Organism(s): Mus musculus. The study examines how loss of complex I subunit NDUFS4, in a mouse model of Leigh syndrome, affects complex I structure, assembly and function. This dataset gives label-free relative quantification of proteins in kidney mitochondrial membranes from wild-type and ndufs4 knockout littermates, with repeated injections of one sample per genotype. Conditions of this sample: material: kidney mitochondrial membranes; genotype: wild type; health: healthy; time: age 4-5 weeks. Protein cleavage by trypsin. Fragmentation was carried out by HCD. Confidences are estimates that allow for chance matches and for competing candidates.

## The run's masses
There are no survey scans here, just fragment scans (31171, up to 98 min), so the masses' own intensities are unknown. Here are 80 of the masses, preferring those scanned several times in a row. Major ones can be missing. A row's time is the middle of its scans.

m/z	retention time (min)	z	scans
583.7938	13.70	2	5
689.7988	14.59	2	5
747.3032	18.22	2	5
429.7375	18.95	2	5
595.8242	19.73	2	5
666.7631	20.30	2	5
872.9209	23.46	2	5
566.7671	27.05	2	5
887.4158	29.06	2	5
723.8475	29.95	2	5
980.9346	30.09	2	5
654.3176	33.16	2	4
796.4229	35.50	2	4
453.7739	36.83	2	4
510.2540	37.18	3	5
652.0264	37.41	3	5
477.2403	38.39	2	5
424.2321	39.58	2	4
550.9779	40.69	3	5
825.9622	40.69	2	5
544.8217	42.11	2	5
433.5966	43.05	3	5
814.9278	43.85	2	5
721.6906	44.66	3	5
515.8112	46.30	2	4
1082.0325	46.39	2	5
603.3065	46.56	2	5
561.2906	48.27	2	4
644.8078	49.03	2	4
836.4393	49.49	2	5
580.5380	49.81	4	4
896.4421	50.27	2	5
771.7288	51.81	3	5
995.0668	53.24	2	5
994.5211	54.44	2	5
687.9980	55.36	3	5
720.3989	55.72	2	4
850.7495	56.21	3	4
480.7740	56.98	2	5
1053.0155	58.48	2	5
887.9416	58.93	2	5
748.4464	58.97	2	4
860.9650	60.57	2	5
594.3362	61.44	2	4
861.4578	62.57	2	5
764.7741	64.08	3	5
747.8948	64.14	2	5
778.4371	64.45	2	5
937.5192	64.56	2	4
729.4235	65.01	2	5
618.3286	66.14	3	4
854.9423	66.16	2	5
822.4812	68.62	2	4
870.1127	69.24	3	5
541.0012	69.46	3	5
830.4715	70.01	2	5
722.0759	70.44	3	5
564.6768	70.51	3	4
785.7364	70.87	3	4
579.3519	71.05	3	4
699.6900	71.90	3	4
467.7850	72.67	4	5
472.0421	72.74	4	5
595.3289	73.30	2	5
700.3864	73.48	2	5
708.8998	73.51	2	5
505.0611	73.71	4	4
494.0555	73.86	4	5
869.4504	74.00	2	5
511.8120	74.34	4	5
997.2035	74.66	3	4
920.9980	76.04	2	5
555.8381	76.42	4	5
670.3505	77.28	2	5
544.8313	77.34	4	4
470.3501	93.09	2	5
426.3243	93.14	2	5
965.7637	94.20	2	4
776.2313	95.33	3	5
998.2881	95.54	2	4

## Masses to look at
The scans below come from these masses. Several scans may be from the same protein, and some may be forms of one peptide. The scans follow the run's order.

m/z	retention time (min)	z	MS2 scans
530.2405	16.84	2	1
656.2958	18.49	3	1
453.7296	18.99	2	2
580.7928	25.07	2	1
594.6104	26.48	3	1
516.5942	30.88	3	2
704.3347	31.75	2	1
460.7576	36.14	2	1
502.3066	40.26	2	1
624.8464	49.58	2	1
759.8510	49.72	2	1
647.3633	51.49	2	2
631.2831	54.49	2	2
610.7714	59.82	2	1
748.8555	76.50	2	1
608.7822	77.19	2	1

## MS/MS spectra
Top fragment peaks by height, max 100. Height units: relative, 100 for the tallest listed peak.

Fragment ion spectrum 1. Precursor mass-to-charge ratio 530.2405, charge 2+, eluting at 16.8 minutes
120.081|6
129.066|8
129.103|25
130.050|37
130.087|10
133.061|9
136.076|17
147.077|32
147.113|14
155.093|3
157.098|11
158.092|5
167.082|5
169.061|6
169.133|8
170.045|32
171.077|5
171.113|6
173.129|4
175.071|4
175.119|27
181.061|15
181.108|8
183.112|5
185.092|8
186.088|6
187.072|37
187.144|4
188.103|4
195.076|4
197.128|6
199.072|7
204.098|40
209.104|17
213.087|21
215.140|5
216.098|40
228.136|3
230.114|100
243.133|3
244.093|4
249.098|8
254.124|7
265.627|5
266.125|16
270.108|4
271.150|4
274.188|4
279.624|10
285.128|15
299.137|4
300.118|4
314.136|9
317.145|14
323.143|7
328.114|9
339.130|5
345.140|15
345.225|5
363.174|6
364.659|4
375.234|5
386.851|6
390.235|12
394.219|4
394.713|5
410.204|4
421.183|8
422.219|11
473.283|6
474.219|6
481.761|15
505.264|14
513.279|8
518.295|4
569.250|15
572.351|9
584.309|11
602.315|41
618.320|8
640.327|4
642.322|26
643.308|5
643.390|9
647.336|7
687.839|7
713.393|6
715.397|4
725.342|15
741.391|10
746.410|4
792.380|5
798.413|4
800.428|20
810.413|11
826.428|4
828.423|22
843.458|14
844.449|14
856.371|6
Peak annotations: 129.066 y1-H2O, 130.050 y1-NH3, 147.077 y1, 186.088 y2-H2O, 187.072 y2-NH3, 204.098 y2, 249.098 b2-NH3, 266.125 b2, 285.128 b5 2+, 323.143 b3, 363.174 b7 2+, 394.219 a4, 422.219 b4, 569.250 b5, 725.342 b7, 792.380 b8-CH4SO
Hits: {"HQGVM[Oxidation]VGMGQ": "99%"}

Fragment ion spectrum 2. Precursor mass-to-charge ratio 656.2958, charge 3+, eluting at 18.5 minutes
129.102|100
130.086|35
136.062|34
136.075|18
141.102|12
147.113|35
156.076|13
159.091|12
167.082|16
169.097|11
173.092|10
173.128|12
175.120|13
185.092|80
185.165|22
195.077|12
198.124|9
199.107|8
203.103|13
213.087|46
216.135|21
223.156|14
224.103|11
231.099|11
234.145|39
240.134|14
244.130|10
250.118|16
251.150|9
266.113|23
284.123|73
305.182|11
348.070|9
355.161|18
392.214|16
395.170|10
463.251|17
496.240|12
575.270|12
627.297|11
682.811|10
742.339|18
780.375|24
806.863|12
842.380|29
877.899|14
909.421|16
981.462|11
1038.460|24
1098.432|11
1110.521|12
Peak annotations: 129.102 y1-H2O, 130.086 y1-NH3, 141.102 internal-PA-CO, 147.113 y1, 169.097 internal-PA, 185.092 a2, 195.077 b2-H2O, 203.103 internal-ET-CO, 213.087 b2, 216.135 y2-H2O, 231.099 internal-ET, 234.145 y2, 240.134 internal-PAA, 266.113 b3-H2O, 284.123 b3, 305.182 y3, 355.161 b4, 392.214 y4, 463.251 y5, 575.270 y6-NH3, 627.297 y12 2+, 682.811 y13-H2O 2+, 742.339 y14 2+, 780.375 y8, 806.863 y15 2+, 842.380 y16 2+, 877.899 y17 2+, 909.421 y9, 1038.460 y10
Hits: {"DPAAETESKEESTEASASK": "99%"}

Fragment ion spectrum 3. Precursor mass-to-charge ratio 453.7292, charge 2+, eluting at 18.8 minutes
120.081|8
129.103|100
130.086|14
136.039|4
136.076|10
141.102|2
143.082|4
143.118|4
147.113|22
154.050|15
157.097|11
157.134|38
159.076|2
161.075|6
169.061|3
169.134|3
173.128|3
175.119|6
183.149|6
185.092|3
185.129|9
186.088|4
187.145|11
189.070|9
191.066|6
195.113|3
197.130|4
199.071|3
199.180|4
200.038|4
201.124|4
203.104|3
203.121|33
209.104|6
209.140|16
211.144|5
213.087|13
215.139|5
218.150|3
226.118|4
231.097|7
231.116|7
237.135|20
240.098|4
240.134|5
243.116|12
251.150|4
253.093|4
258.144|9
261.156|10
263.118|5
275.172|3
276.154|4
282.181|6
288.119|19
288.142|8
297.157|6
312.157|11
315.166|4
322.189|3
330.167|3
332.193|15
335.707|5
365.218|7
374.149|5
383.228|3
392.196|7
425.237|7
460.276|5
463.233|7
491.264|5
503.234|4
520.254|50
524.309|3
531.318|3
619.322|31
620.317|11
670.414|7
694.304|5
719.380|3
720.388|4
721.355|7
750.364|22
Peak annotations: 129.103 a2, 130.086 y1-NH3, 147.113 y1, 157.097 b2, 258.144 y2-NH3, 275.172 y2, 315.166 y3-NH3, 332.193 y3, 374.149 internal-GMGQ, 463.233 y4, 520.254 y5, 619.322 y6, 750.364 y7
Hits: {"GVMVGMGQK": "99%"}

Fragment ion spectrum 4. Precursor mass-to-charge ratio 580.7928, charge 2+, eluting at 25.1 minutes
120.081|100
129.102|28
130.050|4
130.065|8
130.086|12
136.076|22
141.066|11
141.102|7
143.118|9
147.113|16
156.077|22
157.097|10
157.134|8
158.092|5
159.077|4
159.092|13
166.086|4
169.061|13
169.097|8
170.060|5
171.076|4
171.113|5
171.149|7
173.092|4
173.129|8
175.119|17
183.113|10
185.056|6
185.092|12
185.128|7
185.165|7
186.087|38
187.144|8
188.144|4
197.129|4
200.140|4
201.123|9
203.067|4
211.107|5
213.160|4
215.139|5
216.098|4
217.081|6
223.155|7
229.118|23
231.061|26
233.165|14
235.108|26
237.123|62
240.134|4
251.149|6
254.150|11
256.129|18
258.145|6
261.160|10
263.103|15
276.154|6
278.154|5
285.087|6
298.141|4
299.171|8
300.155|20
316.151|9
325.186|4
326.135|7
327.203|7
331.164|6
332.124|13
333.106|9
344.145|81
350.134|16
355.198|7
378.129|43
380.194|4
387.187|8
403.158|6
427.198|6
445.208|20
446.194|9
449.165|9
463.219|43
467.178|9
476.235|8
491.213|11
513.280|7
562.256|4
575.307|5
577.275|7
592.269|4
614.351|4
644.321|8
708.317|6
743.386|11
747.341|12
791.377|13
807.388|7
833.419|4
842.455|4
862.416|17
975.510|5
Peak annotations: 129.102 y1-H2O, 130.086 y1-NH3, 147.113 y1, 158.092 a2, 169.061 b2-NH3, 186.087 b2, 258.145 y2-H2O, 276.154 y2, 299.171 b3, 387.187 y3-H2O, 476.235 y4, 575.307 y5, 791.377 y7, 862.416 y8
Hits: {"ANIASEVAEEK": "90%"}

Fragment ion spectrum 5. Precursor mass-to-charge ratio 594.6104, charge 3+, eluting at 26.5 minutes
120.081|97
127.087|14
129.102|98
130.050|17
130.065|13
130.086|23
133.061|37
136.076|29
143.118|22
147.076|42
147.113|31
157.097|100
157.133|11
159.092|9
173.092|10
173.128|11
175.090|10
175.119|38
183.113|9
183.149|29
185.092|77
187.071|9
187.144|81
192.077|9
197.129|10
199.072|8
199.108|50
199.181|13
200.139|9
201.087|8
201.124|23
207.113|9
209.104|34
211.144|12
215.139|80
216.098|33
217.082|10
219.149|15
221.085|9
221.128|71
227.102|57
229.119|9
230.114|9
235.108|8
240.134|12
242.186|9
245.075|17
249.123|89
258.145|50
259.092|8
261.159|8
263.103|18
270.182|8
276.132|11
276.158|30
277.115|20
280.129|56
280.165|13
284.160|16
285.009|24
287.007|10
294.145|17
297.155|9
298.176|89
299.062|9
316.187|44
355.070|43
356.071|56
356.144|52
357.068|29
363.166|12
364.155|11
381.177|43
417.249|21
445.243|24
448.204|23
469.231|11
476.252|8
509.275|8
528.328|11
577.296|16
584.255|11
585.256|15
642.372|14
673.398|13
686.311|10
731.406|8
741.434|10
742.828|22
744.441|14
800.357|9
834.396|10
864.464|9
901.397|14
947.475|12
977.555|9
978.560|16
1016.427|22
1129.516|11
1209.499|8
Peak annotations: 129.102 y1-H2O, 130.086 y1-NH3, 147.113 y1, 157.097 a2, 185.092 b2, 258.145 y2-H2O, 270.182 a3, 276.158 y2, 280.165 b3-H2O, 298.176 b3, 356.144 internal-PEE, 448.204 y4, 469.231 internal-LPEE, 584.255 internal-PEEID, 686.311 y6, 742.828 y13 2+, 800.357 y7, 901.397 y8, 1016.427 y9, 1129.516 y10
Hits: {"SPLPEEIDTNTHGDEK": "99%"}

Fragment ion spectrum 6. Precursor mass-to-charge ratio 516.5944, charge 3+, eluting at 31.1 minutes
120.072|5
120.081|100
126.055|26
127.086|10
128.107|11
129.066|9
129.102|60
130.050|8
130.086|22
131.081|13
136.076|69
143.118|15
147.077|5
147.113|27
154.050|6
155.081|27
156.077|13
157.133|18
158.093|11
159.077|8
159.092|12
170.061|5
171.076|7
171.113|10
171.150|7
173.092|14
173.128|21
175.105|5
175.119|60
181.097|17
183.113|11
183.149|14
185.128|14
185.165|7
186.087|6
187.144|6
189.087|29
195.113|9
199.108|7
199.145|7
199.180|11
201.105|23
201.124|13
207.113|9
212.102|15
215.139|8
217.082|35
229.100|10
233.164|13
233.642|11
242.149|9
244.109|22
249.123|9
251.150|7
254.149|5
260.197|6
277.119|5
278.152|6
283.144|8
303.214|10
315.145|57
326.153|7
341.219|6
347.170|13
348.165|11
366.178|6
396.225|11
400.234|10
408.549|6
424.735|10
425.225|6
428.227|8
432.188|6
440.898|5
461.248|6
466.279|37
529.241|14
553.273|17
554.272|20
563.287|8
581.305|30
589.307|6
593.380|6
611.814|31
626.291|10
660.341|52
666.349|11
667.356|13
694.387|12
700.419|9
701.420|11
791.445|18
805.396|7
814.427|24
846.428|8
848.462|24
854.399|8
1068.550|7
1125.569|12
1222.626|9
Peak annotations: 136.076 imm(Y), 158.093 y1-NH3, 175.119 y1, 201.105 a2, 212.102 internal-PGG, 229.100 b2, 233.642 y3 2+, 303.214 y2, 326.153 b3, 396.225 y6 2+, 424.735 y7 2+, 432.188 internal-PGGYG, 466.279 y3, 529.241 internal-PPGGYG, 563.287 y10 2+, 581.305 y4, 611.814 y11 2+, 660.341 y12 2+, 694.387 y5, 791.445 y6, 848.462 y7, 1068.550 y9, 1125.569 y10, 1222.626 y11
Hits: {"MPPPGGYGPIDYKR": "99%"}

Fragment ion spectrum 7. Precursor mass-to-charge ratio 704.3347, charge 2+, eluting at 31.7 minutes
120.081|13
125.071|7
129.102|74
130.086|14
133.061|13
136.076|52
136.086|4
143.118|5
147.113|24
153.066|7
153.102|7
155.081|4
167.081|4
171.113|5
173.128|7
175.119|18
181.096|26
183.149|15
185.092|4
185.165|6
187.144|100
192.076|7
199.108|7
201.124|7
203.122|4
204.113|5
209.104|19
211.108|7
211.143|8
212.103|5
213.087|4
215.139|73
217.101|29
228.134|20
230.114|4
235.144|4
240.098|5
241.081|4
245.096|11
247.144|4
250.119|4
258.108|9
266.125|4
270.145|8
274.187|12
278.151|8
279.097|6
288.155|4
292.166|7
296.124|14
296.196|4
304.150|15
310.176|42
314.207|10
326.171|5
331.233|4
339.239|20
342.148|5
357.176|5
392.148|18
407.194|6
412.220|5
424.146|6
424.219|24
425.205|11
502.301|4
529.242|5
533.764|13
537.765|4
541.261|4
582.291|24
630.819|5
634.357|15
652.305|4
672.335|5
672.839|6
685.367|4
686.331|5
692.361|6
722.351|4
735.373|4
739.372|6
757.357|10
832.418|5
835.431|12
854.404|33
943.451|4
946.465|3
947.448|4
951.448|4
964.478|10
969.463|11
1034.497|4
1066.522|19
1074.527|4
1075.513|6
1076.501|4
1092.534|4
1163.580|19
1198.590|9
Peak annotations: 129.102 y1-H2O, 130.086 y1-NH3, 136.076 imm(Y), 147.113 y1, 181.096 b2-CH4SO, 212.103 internal-PGG, 217.101 a2, 245.096 b2, 278.151 b3-CH4SO, 292.166 y2-H2O, 310.176 y2, 326.171 internal-PID, 342.148 b3, 407.194 y3-H2O, 425.205 y3, 529.242 internal-PPGGYG, 533.764 y10 2+, 582.291 y11 2+, 630.819 y12 2+, 652.305 b7-CH4SO, 672.335 p-CH4SO 2+, 672.839 p-CH4SO 2+ isotope, 692.361 y6, 951.448 y9-H2O, 969.463 y9, 1034.497 b11-CH4SO, 1066.522 y10, 1163.580 y11
Hits: {"M[Oxidation]PPPGGYGPIDYK": "99%"}

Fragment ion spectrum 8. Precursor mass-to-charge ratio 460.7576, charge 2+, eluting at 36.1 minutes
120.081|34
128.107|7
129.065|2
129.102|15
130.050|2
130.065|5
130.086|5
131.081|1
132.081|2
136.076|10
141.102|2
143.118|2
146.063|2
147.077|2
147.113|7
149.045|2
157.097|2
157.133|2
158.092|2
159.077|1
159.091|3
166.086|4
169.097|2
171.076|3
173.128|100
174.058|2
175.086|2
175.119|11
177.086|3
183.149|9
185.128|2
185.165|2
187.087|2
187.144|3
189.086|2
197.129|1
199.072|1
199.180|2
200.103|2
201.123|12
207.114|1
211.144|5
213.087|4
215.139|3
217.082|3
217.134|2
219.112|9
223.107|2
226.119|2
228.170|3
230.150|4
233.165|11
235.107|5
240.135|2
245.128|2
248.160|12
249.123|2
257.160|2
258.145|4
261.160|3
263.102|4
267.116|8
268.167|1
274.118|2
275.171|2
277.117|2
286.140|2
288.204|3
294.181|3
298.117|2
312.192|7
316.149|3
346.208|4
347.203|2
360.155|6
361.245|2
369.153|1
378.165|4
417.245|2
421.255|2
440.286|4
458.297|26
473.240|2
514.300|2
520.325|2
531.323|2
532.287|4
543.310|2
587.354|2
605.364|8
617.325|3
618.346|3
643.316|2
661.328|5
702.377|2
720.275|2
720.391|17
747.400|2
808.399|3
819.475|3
Peak annotations: 120.081 imm(F), 129.102 y1-H2O, 130.086 y1-NH3, 147.113 y1, 173.128 a2, 183.149 internal-PL-CO, 187.144 internal-LT-CO, 197.129 internal-LT-H2O, 201.123 b2, 211.144 internal-PL, 215.139 internal-LT, 217.134 internal-FP-CO, 230.150 y2-H2O, 235.107 internal-DF-CO, 245.128 internal-FP, 248.160 y2, 263.102 internal-DF, 294.181 y5-H2O 2+, 312.192 internal-PLT, 316.149 b3, 360.155 internal-DFP, 361.245 y3, 417.245 y7 2+, 440.286 y4-H2O, 458.297 y4, 473.240 internal-IDFP, 587.354 y5-H2O, 605.364 y5, 702.377 y6-H2O, 720.391 y6
Hits: {"SIDFPLTK": "99%"}
Likely also present: LFEWAQK, charge 2, m/z 461.25; its peaks: 261.160 b2, 275.171 y2, 346.208 y3, 532.287 y4, 661.328 y5, 808.399 y6

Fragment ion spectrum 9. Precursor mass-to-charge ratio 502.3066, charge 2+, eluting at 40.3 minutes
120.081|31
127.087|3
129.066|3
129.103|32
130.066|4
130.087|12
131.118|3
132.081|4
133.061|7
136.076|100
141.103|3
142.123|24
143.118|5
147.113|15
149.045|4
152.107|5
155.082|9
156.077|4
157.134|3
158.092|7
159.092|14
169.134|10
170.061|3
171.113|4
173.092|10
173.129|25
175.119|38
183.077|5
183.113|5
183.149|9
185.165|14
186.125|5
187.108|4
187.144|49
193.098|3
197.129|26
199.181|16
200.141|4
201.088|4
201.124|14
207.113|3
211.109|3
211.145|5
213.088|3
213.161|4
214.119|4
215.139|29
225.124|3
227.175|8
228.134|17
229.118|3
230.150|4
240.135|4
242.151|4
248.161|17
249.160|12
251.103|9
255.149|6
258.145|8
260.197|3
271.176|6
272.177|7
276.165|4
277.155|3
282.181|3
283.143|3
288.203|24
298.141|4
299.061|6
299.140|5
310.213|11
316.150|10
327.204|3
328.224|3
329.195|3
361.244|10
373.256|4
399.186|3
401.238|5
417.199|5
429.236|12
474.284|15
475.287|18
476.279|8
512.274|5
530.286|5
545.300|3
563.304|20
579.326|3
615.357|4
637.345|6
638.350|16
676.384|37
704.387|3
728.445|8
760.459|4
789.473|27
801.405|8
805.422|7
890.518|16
Peak annotations: 129.103 y1-H2O, 130.087 y1-NH3, 147.113 y1, 187.144 a2, 197.129 b2-H2O, 215.139 b2, 230.150 y2-H2O, 248.161 y2, 298.141 internal-LSD-H2O, 310.213 b3-H2O, 316.150 internal-LSD, 328.224 b3, 361.244 y3, 417.199 internal-SDIT, 429.236 internal-LLSD, 563.304 y5, 676.384 y6, 789.473 y7, 890.518 y8
Hits: {"ITLLSDITK": "99%"}

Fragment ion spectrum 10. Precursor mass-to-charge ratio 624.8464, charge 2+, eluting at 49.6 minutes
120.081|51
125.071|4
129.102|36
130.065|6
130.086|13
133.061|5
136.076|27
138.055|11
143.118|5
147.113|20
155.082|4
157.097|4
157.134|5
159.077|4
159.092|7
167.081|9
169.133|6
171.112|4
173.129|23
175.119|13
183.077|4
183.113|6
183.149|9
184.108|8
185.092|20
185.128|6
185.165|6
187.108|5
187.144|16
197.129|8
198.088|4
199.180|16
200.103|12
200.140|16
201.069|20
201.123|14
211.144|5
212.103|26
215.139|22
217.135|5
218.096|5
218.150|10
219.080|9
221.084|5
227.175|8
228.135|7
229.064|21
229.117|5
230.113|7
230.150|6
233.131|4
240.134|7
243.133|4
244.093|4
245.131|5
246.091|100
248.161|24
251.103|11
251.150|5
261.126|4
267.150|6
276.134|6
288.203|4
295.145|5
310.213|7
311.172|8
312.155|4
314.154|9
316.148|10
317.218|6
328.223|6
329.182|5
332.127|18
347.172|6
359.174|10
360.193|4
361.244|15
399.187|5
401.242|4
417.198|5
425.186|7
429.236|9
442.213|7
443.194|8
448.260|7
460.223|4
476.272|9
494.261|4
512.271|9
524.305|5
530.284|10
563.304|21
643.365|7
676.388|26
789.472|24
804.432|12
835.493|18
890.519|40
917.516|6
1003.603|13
Relative to scan 9, this peptide measures about 245.08 Da heavier. Shared peaks include that scan's y1, y2, y3, y5, y6, y7 and y8. Moved by the same mass: scan 9's b2 to 460.223 (b4 here).
Peak annotations: 129.102 y1-H2O, 130.086 y1-NH3, 147.113 y1, 218.096 a2, 229.064 b2-NH3, 230.150 y2-H2O, 246.091 b2, 248.161 y2, 310.213 internal-ITL-H2O, 311.172 internal-NIT-H2O, 316.148 internal-LSD, 328.223 internal-ITL, 329.182 internal-NIT, 359.174 b3, 361.244 y3, 417.198 internal-SDIT, 429.236 internal-LLSD, 442.213 b4-H2O, 443.194 b4-NH3, 460.223 b4, 476.272 y4, 563.304 y5, 676.388 y6, 789.472 y7, 890.519 y8, 1003.603 y9
Hits: {"MNITLLSDITK": "99%"}

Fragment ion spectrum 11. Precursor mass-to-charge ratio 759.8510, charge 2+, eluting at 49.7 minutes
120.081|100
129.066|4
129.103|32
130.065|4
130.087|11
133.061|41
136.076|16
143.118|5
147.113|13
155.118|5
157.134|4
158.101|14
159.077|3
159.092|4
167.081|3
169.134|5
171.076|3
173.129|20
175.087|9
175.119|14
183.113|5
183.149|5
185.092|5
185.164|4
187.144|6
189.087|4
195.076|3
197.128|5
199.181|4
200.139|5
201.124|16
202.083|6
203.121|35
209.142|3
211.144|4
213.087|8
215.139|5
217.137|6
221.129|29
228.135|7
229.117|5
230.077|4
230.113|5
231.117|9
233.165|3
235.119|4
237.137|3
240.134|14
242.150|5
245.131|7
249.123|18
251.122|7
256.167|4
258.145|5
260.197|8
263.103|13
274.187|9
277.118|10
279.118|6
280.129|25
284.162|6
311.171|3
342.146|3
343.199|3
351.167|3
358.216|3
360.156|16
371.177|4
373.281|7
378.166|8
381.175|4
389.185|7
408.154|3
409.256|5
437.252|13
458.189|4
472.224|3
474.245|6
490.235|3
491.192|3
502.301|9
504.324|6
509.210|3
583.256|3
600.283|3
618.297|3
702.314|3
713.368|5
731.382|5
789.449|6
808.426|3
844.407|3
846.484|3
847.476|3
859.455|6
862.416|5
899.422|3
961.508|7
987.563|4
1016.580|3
Peak annotations: 120.081 imm(F), 133.061 y1, 240.134 b2-H2O, 258.145 b2, 263.103 y2-NH3, 280.129 y2, 343.199 internal-TQI, 360.156 internal-FET-H2O, 371.177 b3-H2O, 378.166 internal-FET, 381.175 y3, 389.185 b3, 472.224 b4-H2O, 490.235 b4, 509.210 internal-MFET, 600.283 b5-H2O, 618.297 b5, 713.368 b6-H2O, 731.382 b6, 844.407 b7-H2O, 862.416 b7
Hits: {"EKMTQIMFETFN": "99%"}

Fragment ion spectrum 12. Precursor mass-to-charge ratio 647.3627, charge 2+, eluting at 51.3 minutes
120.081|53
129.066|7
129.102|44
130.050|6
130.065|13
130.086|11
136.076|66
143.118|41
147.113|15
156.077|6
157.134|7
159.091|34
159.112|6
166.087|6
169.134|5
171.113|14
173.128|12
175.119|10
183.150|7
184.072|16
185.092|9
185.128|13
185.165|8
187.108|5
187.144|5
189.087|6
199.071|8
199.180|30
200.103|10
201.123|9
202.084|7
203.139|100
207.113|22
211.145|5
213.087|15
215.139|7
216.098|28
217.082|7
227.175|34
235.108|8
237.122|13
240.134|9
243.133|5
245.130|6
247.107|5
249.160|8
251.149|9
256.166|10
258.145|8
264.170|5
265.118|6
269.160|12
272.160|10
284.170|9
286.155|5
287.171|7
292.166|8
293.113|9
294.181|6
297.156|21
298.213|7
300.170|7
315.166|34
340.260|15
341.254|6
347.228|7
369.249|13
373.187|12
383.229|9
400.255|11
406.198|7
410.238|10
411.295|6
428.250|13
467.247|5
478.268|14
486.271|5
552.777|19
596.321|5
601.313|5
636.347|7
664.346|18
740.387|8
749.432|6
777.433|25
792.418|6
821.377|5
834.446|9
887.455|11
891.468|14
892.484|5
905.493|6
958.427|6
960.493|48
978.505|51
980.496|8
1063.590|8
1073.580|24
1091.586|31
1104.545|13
Peak annotations: 136.076 imm(Y), 159.091 imm(W), 184.072 internal-GGS-H2O, 185.128 y2-H2O, 202.084 internal-GGS, 203.139 y2, 240.134 internal-GSI-H2O, 258.145 internal-GSI, 264.170 a2, 292.166 b2, 298.213 y3-H2O, 315.166 internal-IGGS, 373.187 internal-SVW, 478.268 b4, 486.271 internal-SVWI, 636.347 a5, 664.346 b5, 749.432 a6, 777.433 b6, 834.446 b7, 891.468 b8, 960.493 b9-H2O, 978.505 b9, 1063.590 a10, 1073.580 b10-H2O, 1091.586 b10
Hits: {"KYSVWIGGSILA": "99%"}

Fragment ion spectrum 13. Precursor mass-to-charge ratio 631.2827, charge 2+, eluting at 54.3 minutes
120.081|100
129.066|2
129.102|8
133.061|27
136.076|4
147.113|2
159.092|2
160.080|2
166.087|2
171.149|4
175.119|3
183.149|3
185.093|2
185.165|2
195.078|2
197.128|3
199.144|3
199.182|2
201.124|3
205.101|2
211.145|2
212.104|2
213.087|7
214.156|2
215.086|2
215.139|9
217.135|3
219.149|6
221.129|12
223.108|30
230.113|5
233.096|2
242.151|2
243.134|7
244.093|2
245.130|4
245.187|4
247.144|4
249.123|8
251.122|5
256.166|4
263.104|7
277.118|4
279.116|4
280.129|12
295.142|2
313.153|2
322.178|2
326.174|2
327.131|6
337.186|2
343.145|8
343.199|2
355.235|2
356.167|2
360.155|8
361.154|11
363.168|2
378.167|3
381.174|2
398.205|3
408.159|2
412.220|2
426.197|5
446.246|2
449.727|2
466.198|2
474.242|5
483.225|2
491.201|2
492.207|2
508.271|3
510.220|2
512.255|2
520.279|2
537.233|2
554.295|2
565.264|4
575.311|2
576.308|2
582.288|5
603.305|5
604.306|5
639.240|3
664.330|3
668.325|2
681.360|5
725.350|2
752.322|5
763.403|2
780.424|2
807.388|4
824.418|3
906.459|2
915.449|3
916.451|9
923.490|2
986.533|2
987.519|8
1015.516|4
Compared with scan 11, this peptide measures about 257.14 Da lighter. Shared peaks include that scan's y1, y2 and y3. Shifted by that mass: scan 11's b4 to 233.096 (b2 here), b5 to 361.154 (b3 here), b6 to 474.242 (b4 here).
Peak annotations: 120.081 imm(F), 133.061 y1, 205.101 a2, 215.086 b2-H2O, 233.096 b2, 263.104 y2-NH3, 280.129 y2, 343.145 b3-H2O, 343.199 internal-TQI, 360.155 internal-FET-H2O, 361.154 b3, 363.168 y3-H2O, 378.167 internal-FET, 381.174 y3, 408.159 internal-MFE, 446.246 a4, 474.242 b4, 492.207 y4-H2O, 510.220 y4
Hits: {"MTQIMFETFN": "99%"}

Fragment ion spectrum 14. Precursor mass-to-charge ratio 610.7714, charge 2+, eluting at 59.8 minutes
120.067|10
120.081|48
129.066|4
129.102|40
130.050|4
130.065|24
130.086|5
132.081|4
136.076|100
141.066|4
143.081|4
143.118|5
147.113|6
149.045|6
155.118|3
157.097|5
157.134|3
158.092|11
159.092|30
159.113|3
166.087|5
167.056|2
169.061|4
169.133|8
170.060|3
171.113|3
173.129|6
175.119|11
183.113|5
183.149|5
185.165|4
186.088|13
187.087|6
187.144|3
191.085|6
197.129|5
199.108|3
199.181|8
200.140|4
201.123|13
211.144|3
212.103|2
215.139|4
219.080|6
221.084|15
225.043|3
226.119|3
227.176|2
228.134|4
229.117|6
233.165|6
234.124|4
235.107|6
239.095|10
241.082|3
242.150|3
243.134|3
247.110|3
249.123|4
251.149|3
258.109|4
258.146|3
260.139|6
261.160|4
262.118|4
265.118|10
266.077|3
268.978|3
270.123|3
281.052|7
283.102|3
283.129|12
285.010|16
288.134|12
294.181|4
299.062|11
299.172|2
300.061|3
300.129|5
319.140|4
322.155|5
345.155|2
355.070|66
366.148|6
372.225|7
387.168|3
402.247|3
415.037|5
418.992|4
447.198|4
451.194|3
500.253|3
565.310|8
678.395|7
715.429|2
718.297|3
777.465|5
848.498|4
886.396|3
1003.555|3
Peak annotations: 120.067 y1, 120.081 imm(F), 136.076 imm(Y), 158.092 a2, 159.092 imm(W), 169.061 b2-NH3, 186.088 b2, 265.118 y2-H2O, 283.102 b3-NH3, 283.129 y2, 300.129 b3, 319.140 internal-NFG, 447.198 b4, 451.194 y3-H2O
Hits: {"NANFGFTWYT": "50%"}

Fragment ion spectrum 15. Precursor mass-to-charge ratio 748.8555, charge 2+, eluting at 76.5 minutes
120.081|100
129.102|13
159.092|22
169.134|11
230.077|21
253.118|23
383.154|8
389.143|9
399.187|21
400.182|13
Peak annotations: 120.081 imm(F), 159.092 imm(W), 230.077 b2, 253.118 y2, 383.154 b4-NH3, 389.143 internal-SDW, 399.187 internal-PVSD, 400.182 b4
Hits: {"DNLGFPVSDWLFS": "75%"}

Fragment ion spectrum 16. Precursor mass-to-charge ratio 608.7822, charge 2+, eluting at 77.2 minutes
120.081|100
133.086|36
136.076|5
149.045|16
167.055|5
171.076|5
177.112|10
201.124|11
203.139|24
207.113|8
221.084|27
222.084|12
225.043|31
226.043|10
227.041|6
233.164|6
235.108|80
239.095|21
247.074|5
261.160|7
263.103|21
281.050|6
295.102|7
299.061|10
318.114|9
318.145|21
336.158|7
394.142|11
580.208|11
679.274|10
Peak annotations: 120.081 imm(F), 201.124 internal-VT, 203.139 y2, 233.164 internal-FL-CO, 235.108 a2, 247.074 internal-MD, 261.160 internal-FL, 263.103 b2, 318.114 internal-MDA, 318.145 internal-TSF-H2O, 336.158 internal-TSF, 394.142 b3, 580.208 b5, 679.274 b6
Hits: {"DFMDAVTSFLA": "99%"}

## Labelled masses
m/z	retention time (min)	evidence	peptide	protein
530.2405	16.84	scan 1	HQGVM[Oxidation]VGMGQ	Actg1 (or a close relative)
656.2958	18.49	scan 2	DPAAETESKEESTEASASK	Hm13
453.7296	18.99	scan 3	GVMVGMGQK	Actg1 (or a close relative)
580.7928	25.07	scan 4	ANIASEVAEEK	Gpd1
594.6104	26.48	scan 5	SPLPEEIDTNTHGDEK	Clic5
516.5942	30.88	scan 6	MPPPGGYGPIDYKR	Ndufa13
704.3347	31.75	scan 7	M[Oxidation]PPPGGYGPIDYK	Ndufa13
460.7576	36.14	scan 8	SIDFPLTK	Zmpste24
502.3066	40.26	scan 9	ITLLSDITK	Prdx3
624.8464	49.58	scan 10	MNITLLSDITK	Prdx3
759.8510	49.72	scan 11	EKMTQIMFETFN	Actg1 (or a close relative)
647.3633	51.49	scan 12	KYSVWIGGSILA	Actg1 (or a close relative)
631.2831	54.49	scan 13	MTQIMFETFN	Actg1 (or a close relative)
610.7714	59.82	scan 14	NANFGFTWYT (uncertain)	Ndufa13, if the peptide is right
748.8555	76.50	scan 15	DNLGFPVSDWLFS (uncertain)	Zmpste24, if the peptide is right
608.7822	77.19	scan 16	DFMDAVTSFLA	Abhd11

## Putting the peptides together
- Scans 1, 3, 11, 12 and 13: 5 peptides of Actin, cytoplasmic 2 (Actg1, P63260). These scans cover residues 40-50, 117-128 and 336-347 of its 375 residues. Each could also come from a close relative.
- Scans 6 and 7: 2 peptides of NADH dehydrogenase [ubiquinone] 1 alpha subcomplex subunit 13 (Ndufa13, Q9ERS2). These scans cover residues 10-23 of its 144 residues. Scan 14 may belong here too.
- Scans 9 and 10: 2 peptides of Thioredoxin-dependent peroxide reductase, mitochondrial (Prdx3, P20108). These scans cover residues 157-167 of its 257 residues.